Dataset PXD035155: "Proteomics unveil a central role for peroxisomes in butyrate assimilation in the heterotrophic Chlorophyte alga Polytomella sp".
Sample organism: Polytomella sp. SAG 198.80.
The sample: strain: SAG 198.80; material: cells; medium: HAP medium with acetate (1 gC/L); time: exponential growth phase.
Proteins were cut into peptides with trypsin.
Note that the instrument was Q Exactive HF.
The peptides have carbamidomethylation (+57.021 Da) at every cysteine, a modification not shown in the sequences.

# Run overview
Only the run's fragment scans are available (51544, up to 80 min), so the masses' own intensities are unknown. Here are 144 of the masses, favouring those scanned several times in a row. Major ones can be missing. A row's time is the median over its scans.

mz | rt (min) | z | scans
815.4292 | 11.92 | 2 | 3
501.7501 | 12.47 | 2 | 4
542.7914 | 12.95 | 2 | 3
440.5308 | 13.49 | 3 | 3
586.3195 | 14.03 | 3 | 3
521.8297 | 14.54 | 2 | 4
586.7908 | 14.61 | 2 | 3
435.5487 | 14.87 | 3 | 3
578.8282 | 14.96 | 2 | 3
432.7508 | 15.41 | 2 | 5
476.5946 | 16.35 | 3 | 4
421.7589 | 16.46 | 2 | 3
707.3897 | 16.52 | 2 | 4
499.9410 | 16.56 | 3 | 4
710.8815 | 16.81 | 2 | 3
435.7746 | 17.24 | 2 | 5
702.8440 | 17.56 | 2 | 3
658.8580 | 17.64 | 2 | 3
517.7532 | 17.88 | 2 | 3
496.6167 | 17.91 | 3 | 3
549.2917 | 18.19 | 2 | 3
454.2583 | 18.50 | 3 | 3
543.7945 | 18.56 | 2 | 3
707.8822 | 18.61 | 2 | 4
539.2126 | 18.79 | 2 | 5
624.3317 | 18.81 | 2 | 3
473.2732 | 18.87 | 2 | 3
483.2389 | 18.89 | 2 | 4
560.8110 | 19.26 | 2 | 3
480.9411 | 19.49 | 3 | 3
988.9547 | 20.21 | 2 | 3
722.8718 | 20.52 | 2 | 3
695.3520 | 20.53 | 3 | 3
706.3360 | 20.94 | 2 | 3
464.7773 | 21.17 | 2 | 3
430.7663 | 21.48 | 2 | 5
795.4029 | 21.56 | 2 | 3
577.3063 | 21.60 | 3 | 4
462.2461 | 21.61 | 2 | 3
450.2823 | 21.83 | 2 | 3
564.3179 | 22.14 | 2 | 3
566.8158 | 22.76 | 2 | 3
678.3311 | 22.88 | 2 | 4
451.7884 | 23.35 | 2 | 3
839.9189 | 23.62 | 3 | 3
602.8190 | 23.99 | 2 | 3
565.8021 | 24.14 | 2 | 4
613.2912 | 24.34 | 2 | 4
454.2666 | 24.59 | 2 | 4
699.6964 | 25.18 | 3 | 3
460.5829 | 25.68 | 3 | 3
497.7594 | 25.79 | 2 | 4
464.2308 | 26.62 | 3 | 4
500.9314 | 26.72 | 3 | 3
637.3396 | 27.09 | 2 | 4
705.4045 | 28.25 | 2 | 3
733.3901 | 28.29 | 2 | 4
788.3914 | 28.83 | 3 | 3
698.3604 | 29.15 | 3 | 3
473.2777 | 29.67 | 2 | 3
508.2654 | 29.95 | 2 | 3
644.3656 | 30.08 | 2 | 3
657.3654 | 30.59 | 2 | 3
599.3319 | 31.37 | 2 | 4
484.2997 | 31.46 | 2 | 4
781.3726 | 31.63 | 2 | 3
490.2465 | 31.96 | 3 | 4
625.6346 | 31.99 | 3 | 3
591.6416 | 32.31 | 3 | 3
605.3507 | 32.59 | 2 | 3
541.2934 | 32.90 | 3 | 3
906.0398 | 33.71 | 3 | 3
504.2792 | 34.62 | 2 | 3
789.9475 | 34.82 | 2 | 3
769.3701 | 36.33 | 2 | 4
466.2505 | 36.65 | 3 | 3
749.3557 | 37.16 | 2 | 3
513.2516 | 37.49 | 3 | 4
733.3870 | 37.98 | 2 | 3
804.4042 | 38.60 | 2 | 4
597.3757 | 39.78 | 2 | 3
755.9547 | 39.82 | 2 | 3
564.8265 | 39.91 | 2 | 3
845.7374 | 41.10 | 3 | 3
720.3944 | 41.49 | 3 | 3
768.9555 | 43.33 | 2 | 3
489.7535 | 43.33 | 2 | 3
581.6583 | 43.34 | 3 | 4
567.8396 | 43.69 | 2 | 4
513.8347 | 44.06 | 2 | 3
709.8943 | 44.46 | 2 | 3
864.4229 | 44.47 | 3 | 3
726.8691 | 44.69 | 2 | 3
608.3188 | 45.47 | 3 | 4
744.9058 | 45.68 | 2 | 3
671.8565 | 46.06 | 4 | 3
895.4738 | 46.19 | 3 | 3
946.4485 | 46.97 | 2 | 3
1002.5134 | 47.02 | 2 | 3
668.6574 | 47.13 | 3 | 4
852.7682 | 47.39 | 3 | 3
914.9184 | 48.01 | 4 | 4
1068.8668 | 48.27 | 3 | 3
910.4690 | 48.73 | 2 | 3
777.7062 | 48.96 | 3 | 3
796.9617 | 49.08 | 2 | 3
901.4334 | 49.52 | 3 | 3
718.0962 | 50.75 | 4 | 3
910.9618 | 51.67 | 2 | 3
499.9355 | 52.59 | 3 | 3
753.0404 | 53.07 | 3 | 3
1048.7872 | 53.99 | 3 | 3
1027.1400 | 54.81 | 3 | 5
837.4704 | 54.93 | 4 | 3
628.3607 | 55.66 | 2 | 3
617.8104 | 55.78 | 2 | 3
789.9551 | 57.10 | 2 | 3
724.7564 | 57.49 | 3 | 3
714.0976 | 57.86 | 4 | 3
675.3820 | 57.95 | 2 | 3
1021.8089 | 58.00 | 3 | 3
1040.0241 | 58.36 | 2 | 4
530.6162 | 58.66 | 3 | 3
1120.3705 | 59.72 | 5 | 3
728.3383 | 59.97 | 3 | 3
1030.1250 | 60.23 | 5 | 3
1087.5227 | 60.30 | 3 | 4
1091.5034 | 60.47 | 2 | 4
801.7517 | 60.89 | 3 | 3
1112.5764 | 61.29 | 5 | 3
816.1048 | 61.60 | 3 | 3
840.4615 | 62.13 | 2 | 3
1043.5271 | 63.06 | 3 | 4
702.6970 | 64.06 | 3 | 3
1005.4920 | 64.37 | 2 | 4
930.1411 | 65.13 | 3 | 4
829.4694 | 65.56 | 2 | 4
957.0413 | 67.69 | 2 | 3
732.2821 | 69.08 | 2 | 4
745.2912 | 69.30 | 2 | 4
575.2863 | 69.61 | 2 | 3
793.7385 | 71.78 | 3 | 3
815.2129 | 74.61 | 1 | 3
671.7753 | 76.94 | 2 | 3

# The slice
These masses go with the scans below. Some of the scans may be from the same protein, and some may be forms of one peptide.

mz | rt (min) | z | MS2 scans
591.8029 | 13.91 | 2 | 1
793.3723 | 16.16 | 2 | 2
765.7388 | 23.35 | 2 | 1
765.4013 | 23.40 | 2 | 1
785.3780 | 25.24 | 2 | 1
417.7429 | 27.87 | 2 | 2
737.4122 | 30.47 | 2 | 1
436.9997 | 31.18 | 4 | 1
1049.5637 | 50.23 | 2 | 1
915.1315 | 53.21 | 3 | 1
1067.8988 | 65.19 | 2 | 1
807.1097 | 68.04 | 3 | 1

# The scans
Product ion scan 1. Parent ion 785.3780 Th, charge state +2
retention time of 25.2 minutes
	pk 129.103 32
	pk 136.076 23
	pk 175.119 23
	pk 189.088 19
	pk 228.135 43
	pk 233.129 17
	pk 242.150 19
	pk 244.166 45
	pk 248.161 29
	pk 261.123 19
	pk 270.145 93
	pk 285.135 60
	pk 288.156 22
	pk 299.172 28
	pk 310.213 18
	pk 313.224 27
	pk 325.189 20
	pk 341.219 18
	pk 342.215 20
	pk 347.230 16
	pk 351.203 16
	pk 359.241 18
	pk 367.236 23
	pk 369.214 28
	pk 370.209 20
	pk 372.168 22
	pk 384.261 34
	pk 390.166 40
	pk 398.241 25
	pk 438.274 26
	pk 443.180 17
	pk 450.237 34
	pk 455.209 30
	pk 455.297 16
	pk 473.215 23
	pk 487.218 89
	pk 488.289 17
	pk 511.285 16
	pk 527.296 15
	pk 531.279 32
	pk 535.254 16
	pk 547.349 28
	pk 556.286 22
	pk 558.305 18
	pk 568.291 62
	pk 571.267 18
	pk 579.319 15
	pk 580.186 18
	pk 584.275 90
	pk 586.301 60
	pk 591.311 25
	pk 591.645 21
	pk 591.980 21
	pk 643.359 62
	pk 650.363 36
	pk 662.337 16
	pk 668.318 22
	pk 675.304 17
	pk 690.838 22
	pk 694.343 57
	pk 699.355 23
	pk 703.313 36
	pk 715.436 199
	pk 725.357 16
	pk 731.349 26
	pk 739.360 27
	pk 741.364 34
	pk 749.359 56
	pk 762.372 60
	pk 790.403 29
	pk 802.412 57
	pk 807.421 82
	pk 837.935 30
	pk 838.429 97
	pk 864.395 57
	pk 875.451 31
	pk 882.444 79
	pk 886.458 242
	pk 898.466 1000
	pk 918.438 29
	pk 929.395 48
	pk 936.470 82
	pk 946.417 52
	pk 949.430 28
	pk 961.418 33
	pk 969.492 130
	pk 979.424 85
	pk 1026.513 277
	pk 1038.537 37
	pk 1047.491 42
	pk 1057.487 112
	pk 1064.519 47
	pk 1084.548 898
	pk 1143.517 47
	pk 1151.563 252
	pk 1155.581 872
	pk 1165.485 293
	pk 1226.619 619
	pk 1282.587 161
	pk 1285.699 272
Rank 1: STVMSQELYDATPK (0.90)
Peaks accounted for: 129.103 y1-H2O | 136.076 Imm-Y | 189.088 b2 | 244.166 y2 | 270.145 b3-H2O | 288.156 b3 | 398.241 y4-H2O | 531.279 y5 | 694.343 y6 | 790.403 y7-NH3 | 807.421 y7 | 936.470 y8 | 1064.519 y9 | 1151.563 y10

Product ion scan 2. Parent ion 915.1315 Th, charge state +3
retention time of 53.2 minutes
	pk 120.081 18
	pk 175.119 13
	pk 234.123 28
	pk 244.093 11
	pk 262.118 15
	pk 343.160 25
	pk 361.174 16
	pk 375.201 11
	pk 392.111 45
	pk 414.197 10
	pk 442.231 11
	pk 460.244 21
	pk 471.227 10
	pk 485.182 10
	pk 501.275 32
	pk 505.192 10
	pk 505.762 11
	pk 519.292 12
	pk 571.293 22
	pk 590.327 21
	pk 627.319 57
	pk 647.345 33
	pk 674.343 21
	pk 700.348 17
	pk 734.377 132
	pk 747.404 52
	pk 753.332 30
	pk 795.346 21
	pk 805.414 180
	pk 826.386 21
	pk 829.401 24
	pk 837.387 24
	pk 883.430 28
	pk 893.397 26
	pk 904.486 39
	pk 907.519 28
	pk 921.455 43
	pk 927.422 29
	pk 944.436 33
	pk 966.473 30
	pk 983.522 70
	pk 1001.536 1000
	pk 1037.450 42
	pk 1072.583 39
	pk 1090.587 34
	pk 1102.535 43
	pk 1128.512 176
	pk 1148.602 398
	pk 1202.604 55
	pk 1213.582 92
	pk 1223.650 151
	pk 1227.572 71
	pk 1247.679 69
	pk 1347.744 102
Rank 1: SSSVVAYESGSSLLEVFPVASGAASVSR (0.90)
Peaks accounted for: 120.081 Imm-F | 175.119 y1 | 244.093 b3-H2O | 343.160 b4-H2O | 361.174 b4 | 442.231 b5-H2O | 460.244 b5 | 501.275 y11²⁺ | 519.292 y5 | 590.327 y6 | 647.345 y7 | 734.377 y8 | 805.414 y9 | 904.486 y10 | 983.522 y11-H2O | 1001.536 y11 | 1148.602 y12 | 1247.679 y13

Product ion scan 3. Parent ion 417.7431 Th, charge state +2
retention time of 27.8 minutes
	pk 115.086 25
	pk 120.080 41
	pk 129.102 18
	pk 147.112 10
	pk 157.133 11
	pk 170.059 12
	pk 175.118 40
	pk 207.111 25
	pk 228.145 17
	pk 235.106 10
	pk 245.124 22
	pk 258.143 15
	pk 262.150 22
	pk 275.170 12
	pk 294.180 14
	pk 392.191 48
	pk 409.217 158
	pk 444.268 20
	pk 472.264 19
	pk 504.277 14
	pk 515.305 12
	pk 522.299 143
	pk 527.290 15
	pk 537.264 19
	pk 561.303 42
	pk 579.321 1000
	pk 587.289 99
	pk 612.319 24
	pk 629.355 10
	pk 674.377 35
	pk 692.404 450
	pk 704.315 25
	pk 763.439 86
Rank 1: AALGIFSR (0.99)
Peaks accounted for: 115.086 a2 | 120.080 Imm-F | 175.118 y1 | 207.111 int FS-CO | 235.106 int FS | 245.124 y2-NH3 | 262.150 y2 | 392.191 y3-NH3 | 409.217 y3 | 522.299 y4 | 579.321 y5 | 692.404 y6 | 763.439 y7

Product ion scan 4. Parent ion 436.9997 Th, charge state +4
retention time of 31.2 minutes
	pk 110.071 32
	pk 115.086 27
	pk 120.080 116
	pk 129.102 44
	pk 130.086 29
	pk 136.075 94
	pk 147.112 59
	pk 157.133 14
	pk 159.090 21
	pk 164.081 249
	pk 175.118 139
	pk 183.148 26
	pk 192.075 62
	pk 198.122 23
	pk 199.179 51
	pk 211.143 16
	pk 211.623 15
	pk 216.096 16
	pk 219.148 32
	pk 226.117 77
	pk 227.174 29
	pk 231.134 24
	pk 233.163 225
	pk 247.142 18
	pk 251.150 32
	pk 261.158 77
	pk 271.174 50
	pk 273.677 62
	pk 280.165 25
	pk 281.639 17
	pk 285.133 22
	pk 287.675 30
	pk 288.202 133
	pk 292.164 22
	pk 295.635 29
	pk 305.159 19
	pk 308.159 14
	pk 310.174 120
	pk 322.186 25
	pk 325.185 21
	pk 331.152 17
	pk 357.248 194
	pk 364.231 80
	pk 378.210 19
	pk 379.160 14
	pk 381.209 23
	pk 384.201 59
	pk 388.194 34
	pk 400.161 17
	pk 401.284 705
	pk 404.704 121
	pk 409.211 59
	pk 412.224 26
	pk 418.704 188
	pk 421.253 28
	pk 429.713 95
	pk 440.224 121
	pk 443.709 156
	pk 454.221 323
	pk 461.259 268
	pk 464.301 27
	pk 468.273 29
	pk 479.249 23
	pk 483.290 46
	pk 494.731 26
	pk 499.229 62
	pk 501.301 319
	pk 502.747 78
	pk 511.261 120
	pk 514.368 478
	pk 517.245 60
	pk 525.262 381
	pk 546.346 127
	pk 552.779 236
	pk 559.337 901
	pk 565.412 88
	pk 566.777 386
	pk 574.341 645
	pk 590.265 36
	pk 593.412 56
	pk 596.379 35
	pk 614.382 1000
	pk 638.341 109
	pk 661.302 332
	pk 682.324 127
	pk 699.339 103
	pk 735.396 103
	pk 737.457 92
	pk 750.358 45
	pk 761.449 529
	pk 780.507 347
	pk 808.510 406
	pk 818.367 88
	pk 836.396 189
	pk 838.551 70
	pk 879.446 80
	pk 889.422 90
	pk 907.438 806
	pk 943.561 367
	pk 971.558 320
Rank 1: VFHDISHAPQVLLLR (0.99)
Peaks accounted for: 110.071 Imm-H | 120.080 Imm-F | 175.118 y1 | 219.148 a2 | 247.142 b2 | 271.174 y2-NH3 | 288.202 y2 | 325.185 int PQV | 384.201 b3 | 400.161 int FHD | 401.284 y3 | 418.704 b7²⁺ | 454.221 b8²⁺ | 499.229 b4 | 502.747 b9²⁺ | 514.368 y4 | 566.777 b10²⁺ | 699.339 b6 | 836.396 b7 | 838.551 y7 | 879.446 a8 | 889.422 b8-H2O | 907.438 b8

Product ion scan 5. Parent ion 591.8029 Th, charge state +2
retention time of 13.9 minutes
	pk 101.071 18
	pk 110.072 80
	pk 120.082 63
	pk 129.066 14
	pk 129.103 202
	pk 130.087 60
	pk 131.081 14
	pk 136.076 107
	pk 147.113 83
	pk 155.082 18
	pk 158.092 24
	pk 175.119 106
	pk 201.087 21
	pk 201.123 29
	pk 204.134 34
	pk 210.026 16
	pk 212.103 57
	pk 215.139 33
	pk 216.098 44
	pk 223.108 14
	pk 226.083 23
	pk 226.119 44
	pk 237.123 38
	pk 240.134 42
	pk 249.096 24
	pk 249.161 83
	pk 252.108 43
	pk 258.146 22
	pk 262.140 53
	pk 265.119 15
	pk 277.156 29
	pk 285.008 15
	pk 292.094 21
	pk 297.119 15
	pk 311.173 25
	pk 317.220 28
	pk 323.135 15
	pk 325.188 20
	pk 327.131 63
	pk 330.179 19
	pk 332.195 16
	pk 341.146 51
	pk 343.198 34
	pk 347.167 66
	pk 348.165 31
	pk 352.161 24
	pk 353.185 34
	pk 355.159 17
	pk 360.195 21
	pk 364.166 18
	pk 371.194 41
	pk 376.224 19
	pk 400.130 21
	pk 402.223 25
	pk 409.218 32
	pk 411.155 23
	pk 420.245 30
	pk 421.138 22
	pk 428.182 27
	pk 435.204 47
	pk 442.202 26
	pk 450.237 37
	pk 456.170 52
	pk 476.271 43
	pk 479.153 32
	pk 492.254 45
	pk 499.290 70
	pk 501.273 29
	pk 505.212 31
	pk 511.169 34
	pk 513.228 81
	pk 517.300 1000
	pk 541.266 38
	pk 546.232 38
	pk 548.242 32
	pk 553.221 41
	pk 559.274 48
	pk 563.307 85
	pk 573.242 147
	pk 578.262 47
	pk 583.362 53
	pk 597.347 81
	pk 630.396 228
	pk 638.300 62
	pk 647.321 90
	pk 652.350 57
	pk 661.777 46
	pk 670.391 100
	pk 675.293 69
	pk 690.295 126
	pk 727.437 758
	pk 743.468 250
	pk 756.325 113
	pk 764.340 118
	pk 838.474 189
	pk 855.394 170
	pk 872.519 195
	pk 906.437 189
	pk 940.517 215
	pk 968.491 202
Rank 1: DPNEPIPSSVK (0.99)
Peaks accounted for: 129.103 y1-H2O | 130.087 y1-NH3 | 147.113 y1 | 323.135 int PNE-H2O | 327.131 b3 | 341.146 int PNE | 371.194 int PSSV | 420.245 y4 | 456.170 b4 | 499.290 y5-H2O | 517.300 y5 | 553.221 b5 | 727.437 y7 | 838.474 y8-H2O

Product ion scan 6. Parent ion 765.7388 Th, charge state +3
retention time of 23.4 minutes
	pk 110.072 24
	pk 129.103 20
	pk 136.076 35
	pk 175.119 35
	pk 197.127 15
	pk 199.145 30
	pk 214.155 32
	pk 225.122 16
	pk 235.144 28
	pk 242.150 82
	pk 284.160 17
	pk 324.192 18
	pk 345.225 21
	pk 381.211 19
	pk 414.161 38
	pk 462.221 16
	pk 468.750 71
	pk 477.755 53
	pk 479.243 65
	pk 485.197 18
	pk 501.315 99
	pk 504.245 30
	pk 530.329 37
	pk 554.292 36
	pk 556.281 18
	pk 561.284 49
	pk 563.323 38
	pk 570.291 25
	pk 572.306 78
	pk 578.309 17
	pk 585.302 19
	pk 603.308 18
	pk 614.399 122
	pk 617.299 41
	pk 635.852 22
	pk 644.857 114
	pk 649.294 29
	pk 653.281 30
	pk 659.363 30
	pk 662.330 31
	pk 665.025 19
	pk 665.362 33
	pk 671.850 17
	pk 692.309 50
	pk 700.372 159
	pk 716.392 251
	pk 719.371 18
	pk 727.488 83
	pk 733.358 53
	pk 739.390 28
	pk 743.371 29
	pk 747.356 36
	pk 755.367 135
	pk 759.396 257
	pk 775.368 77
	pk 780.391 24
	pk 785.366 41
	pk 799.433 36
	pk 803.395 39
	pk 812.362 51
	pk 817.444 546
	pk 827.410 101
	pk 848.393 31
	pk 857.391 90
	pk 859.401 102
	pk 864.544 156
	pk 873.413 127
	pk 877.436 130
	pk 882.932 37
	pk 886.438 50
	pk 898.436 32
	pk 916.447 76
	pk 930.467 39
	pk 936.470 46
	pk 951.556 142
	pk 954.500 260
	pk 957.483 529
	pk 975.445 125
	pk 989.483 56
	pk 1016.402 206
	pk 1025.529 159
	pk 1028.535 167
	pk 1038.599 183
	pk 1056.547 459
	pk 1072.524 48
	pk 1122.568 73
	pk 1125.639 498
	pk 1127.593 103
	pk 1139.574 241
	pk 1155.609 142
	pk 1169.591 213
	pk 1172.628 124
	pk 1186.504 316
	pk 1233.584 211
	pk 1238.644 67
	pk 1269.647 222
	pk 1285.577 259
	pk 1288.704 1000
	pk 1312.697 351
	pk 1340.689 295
Rank 1: TAEPRPYAAVVNAHTGEILER with an M+1 precursor (0.99)
Peaks accounted for: 110.072 Imm-H | 136.076 Imm-Y | 175.119 y1 | 242.150 int AAV | 468.750 y8-H2O²⁺ | 477.755 y8²⁺ | 479.243 b9²⁺ | 530.329 y4 | 561.284 y10-H2O²⁺ | 570.291 y10²⁺ | 578.309 b11²⁺ | 659.363 y5 | 662.330 b13-NH3²⁺ | 665.025 y18³⁺ | 665.362 y18³⁺ iso1 | 716.392 y6 | 739.390 b14²⁺ | 759.396 prec-H2O³⁺ | 799.433 y7-H2O | 817.444 y7 | 882.932 b17²⁺ | 886.438 b8 | 930.467 b18-H2O²⁺ | 954.500 y8 | 957.483 b9 | 1025.529 y9 | 1056.547 b10 | 1122.568 y10-NH3 | 1139.574 y10 | 1155.609 b11 | 1238.644 y11 | 1269.647 b12 | 1312.697 a13 | 1340.689 b13

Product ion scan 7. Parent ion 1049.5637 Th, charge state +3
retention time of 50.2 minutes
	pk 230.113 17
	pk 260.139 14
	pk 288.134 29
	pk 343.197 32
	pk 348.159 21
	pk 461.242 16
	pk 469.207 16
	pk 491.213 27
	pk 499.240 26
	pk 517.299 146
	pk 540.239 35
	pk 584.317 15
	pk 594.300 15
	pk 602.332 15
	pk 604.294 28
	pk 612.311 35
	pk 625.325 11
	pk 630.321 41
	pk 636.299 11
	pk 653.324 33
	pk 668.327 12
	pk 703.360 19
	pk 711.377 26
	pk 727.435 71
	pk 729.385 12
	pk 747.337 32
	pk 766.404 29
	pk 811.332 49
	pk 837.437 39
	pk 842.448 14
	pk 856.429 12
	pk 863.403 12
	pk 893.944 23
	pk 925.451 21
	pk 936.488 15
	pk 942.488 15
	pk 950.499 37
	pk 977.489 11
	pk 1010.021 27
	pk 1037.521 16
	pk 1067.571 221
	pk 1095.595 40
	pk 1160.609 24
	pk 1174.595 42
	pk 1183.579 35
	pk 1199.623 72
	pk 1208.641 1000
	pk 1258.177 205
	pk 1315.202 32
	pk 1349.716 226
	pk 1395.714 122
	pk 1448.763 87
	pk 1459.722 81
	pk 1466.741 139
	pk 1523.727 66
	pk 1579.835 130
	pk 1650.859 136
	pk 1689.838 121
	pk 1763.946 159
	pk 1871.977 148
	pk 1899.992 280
Rank 1: TWTQLVPENQAILALAGRDPNEPIPSSVK with an M+2 precursor (0.90)
Peaks accounted for: 230.113 int TQ | 260.139 a2 | 288.134 b2 | 343.197 int TQL | 517.299 y5 | 540.239 int PENQA | 612.311 b5-H2O | 630.321 b5 | 653.324 int PENQAI | 711.377 b6-H2O | 727.435 y7 | 729.385 b6 | 1067.571 y10 | 1095.595 y21²⁺ | 1199.623 y23-H2O²⁺ | 1208.641 y23²⁺ | 1258.177 y24²⁺ | 1395.714 y13 | 1448.763 y14-H2O | 1466.741 y14 | 1579.835 y15 | 1650.859 y16 | 1763.946 y17

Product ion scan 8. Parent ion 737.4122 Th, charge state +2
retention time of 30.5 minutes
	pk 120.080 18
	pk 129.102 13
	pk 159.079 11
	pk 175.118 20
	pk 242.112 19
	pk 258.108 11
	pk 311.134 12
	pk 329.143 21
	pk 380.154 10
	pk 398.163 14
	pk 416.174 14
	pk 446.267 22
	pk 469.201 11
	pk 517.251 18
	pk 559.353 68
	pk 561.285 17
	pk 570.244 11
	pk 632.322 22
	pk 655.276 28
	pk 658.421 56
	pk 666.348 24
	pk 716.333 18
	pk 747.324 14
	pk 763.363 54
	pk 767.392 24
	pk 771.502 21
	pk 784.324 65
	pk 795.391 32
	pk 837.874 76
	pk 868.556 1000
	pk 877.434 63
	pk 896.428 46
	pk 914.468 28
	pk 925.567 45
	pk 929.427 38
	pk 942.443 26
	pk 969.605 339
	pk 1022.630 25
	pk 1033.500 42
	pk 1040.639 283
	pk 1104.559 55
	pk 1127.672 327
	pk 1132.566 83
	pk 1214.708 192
Rank 1: ASTSSATPLVLTAVR (0.99)
Peaks accounted for: 175.118 y1 | 242.112 b3-H2O | 329.143 b4-H2O | 416.174 b5-H2O | 446.267 y4 | 559.353 y5 | 658.421 y6 | 771.502 y7 | 868.556 y8 | 969.605 y9 | 1022.630 y10-H2O | 1040.639 y10 | 1127.672 y11 | 1214.708 y12

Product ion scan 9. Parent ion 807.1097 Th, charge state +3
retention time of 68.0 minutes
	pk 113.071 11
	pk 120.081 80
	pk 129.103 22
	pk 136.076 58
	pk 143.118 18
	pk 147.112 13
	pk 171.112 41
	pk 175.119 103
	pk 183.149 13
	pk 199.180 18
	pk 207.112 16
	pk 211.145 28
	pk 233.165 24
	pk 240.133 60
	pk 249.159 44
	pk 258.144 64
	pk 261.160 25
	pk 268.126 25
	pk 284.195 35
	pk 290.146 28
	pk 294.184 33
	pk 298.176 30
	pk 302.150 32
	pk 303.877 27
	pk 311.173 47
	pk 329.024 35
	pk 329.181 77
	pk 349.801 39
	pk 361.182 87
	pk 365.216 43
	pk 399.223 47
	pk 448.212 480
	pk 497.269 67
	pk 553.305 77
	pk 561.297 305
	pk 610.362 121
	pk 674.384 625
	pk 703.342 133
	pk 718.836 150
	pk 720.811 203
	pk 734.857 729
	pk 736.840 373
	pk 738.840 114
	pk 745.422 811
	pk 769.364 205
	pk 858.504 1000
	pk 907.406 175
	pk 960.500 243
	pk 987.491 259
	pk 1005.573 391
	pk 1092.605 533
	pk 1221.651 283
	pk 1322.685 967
Rank 1: VASVALSPITSATESFLAILSADR (0.95)
Peaks accounted for: 120.081 Imm-F | 143.118 a2 | 171.112 b2 | 175.119 y1 | 183.149 int PI-CO | 211.145 int PI | 233.165 int FL-CO | 240.133 b3-H2O | 258.144 b3 | 261.160 int FL | 284.195 int VAL | 290.146 y2 | 298.176 int LSP | 329.181 y6-NH3²⁺ | 361.182 y3 | 399.223 int SPIT | 448.212 y4 | 561.297 y5 | 610.362 b7-H2O | 674.384 y6 | 745.422 y7 | 858.504 y8 | 1005.573 y9 | 1092.605 y10 | 1221.651 y11 | 1322.685 y12

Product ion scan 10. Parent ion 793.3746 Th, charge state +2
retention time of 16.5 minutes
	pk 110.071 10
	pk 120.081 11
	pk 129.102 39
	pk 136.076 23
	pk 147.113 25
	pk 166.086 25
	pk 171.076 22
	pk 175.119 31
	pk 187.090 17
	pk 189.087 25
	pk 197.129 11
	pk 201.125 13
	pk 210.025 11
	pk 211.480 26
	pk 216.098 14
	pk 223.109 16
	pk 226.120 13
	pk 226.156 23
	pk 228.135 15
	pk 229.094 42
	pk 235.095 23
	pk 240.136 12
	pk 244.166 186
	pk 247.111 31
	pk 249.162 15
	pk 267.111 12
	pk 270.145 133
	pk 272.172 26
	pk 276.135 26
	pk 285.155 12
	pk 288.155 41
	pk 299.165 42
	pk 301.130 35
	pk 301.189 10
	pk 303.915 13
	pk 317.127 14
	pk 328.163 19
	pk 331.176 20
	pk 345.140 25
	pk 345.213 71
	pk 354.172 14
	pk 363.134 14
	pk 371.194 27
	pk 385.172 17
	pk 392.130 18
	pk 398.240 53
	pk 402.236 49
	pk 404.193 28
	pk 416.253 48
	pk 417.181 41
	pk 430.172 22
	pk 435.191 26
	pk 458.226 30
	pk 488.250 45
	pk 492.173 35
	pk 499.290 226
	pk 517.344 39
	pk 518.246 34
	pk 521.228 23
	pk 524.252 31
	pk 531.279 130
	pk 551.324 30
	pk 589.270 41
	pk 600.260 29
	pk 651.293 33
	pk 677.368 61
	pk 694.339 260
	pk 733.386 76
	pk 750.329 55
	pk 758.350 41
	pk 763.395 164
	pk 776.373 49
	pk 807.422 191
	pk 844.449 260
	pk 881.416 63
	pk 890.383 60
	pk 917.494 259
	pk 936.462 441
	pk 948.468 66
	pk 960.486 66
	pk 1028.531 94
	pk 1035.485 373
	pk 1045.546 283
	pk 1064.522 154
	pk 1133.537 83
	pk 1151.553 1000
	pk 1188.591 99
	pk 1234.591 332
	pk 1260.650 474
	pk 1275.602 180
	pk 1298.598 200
Relative to scan 1, the neutral mass is about 15.99 Da heavier. Recurring here: that scan's b3, y2, y5, y6, y7, y8, y9 and y10.
Rank 1: STVM(ox)SQELYDATPK (0.99)
Peaks accounted for: 129.102 y1-H2O | 136.076 Imm-Y | 147.113 y1 | 171.076 b2-H2O | 189.087 b2 | 201.125 int TV | 216.098 int SQ | 226.156 y2-H2O | 244.166 y2 | 247.111 int VM(ox) | 270.145 b3-H2O | 288.155 b3 | 345.140 int SQE | 345.213 y3 | 363.134 int M(ox)SQ | 371.194 b4-CH4SO | 385.172 int DATP | 398.240 y4-H2O | 416.253 y4 | 417.181 b4-H2O | 435.191 b4 | 458.226 b5-CH4SO | 492.173 int M(ox)SQE | 521.228 int ELYD | 524.252 y9-NH3²⁺ | 531.279 y5 | 694.339 y6 | 807.422 y7 | 936.462 y8 | 1064.522 y9 | 1133.537 y10-H2O | 1151.553 y10 | 1234.591 y11-CH4SO | 1298.598 y11

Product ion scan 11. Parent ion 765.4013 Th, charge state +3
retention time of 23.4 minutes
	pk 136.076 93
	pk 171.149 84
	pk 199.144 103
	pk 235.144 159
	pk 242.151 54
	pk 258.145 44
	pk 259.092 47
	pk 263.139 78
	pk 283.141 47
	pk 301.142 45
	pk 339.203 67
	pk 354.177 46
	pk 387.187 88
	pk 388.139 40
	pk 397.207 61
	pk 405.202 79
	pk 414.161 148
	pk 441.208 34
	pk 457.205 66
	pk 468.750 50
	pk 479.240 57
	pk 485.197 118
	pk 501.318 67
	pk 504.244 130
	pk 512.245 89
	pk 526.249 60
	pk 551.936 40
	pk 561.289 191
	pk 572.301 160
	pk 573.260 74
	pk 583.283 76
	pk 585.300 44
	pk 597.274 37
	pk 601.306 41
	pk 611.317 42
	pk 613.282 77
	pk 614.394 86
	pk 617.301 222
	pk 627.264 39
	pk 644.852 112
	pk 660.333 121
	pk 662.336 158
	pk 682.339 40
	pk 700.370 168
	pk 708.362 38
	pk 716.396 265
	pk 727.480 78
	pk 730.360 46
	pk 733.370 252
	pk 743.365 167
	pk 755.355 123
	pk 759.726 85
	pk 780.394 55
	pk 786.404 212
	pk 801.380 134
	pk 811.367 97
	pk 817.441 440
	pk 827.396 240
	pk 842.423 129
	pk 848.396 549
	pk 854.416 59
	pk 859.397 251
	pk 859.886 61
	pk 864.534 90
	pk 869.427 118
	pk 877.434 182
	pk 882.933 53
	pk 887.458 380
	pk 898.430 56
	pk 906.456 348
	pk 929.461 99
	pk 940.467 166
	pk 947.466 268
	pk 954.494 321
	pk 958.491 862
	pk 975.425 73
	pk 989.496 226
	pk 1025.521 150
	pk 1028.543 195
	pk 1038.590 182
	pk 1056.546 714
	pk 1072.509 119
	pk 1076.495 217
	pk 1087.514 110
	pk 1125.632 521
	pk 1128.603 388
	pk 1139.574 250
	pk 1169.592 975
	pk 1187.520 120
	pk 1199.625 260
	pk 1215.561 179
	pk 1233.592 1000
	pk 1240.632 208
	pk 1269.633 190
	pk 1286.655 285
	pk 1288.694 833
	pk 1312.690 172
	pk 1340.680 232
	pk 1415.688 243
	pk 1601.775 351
Rank 1: TAEPRPYAAVVNAHTGEILER (0.90)
Peaks accounted for: 136.076 Imm-Y | 468.750 y8-H2O²⁺ | 479.240 b9²⁺ | 561.289 y10-H2O²⁺ | 611.317 y11-NH3²⁺ | 662.336 b13-NH3²⁺ | 716.396 y6 | 730.360 b14-H2O²⁺ | 759.726 prec-NH3³⁺ | 817.441 y7 | 869.427 b8-NH3 | 882.933 b17²⁺ | 940.467 b9-NH3 | 954.494 y8 | 1025.521 y9 | 1028.543 a10 | 1056.546 b10 | 1139.574 y10 | 1269.633 b12 | 1312.690 a13 | 1340.680 b13
Apparently also in the isolation window: VYTDPLGEESAAVATANNDKPK, 3+, precursor 764.04. Ions: 263.139 b2 | 786.404 y7 | 887.458 y8 | 958.491 y9 | 1199.625 y12 | 1286.655 y13 | 1601.775 y16

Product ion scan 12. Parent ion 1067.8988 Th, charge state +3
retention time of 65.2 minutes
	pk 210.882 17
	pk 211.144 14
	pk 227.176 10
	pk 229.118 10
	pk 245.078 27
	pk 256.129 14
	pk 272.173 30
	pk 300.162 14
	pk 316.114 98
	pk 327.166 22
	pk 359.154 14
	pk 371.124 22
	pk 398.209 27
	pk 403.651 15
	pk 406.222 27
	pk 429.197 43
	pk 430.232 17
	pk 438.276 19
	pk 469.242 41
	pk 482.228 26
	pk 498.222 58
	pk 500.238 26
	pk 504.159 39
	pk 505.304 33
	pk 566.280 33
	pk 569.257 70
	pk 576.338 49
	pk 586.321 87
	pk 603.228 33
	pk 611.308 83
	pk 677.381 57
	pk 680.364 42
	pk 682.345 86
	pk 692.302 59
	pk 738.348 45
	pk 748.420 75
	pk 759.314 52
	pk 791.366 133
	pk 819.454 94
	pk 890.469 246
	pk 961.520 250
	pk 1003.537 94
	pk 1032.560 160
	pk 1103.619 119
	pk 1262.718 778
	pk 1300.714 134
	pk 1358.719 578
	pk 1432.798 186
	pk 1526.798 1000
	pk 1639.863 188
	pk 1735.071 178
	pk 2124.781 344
Rank 1: DEALASITSSPLFLDLPAPSAAAAAAATAVSATK with an M+2 precursor (0.90)
Peaks accounted for: 211.144 int PL | 229.118 int LD | 245.078 b2 | 256.129 int APS | 316.114 b3 | 327.166 int APSA | 406.222 y4 | 429.197 b4 | 469.242 int PSAAAA | 482.228 b5-H2O | 500.238 b5 | 505.304 y5 | 569.257 b6-H2O | 576.338 y6 | 586.321 int PLFLD | 677.381 y7 | 682.345 b7-H2O | 748.420 y8 | 819.454 y9 | 961.520 y11 | 1032.560 y12 | 1103.619 y13 | 1358.719 y16 | 1526.798 y18

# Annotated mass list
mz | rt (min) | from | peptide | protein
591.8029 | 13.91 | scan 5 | DPNEPIPSSVK | ER membrane protein complex subunit 1 (A0A7S0YEE3)
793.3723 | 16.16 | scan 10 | STVM(ox)SQELYDATPK | ER membrane protein complex subunit 1 (A0A7S0YEE3)
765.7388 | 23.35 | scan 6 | TAEPRPYAAVVNAHTGEILER with an M+1 precursor | ER membrane protein complex subunit 1 (A0A7S0YEE3)
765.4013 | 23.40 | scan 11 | TAEPRPYAAVVNAHTGEILER | ER membrane protein complex subunit 1 (A0A7S0YEE3)
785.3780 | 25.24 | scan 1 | STVMSQELYDATPK | ER membrane protein complex subunit 1 (A0A7S0YEE3)
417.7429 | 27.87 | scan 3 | AALGIFSR | ER membrane protein complex subunit 1 (A0A7S0YEE3)
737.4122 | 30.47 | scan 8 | ASTSSATPLVLTAVR | ER membrane protein complex subunit 1 (A0A7S0YEE3)
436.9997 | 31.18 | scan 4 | VFHDISHAPQVLLLR | ER membrane protein complex subunit 1 (A0A7S0YEE3)
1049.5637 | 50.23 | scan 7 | TWTQLVPENQAILALAGRDPNEPIPSSVK with an M+2 precursor | ER membrane protein complex subunit 1 (A0A7S0YEE3)
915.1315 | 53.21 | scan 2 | SSSVVAYESGSSLLEVFPVASGAASVSR | ER membrane protein complex subunit 1 (A0A7S0YEE3)
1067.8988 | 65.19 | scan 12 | DEALASITSSPLFLDLPAPSAAAAAAATAVSATK with an M+2 precursor | ER membrane protein complex subunit 1 (A0A7S0YEE3)
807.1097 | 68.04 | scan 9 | VASVALSPITSATESFLAILSADR | ER membrane protein complex subunit 1 (A0A7S0YEE3)

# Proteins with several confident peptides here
- Scans 1, 2, 3, 4, 5, 6, 7, 8, 9, 10, 11 and 12: 10 peptides of ER membrane protein complex subunit 1 (PPAR00522_LOCUS2345, A0A7S0YEE3, Polytomella parva). These scans cover residues 175-226, 384-391, 422-455, 554-589, 717-760 and 846-859 of its 1042 residues.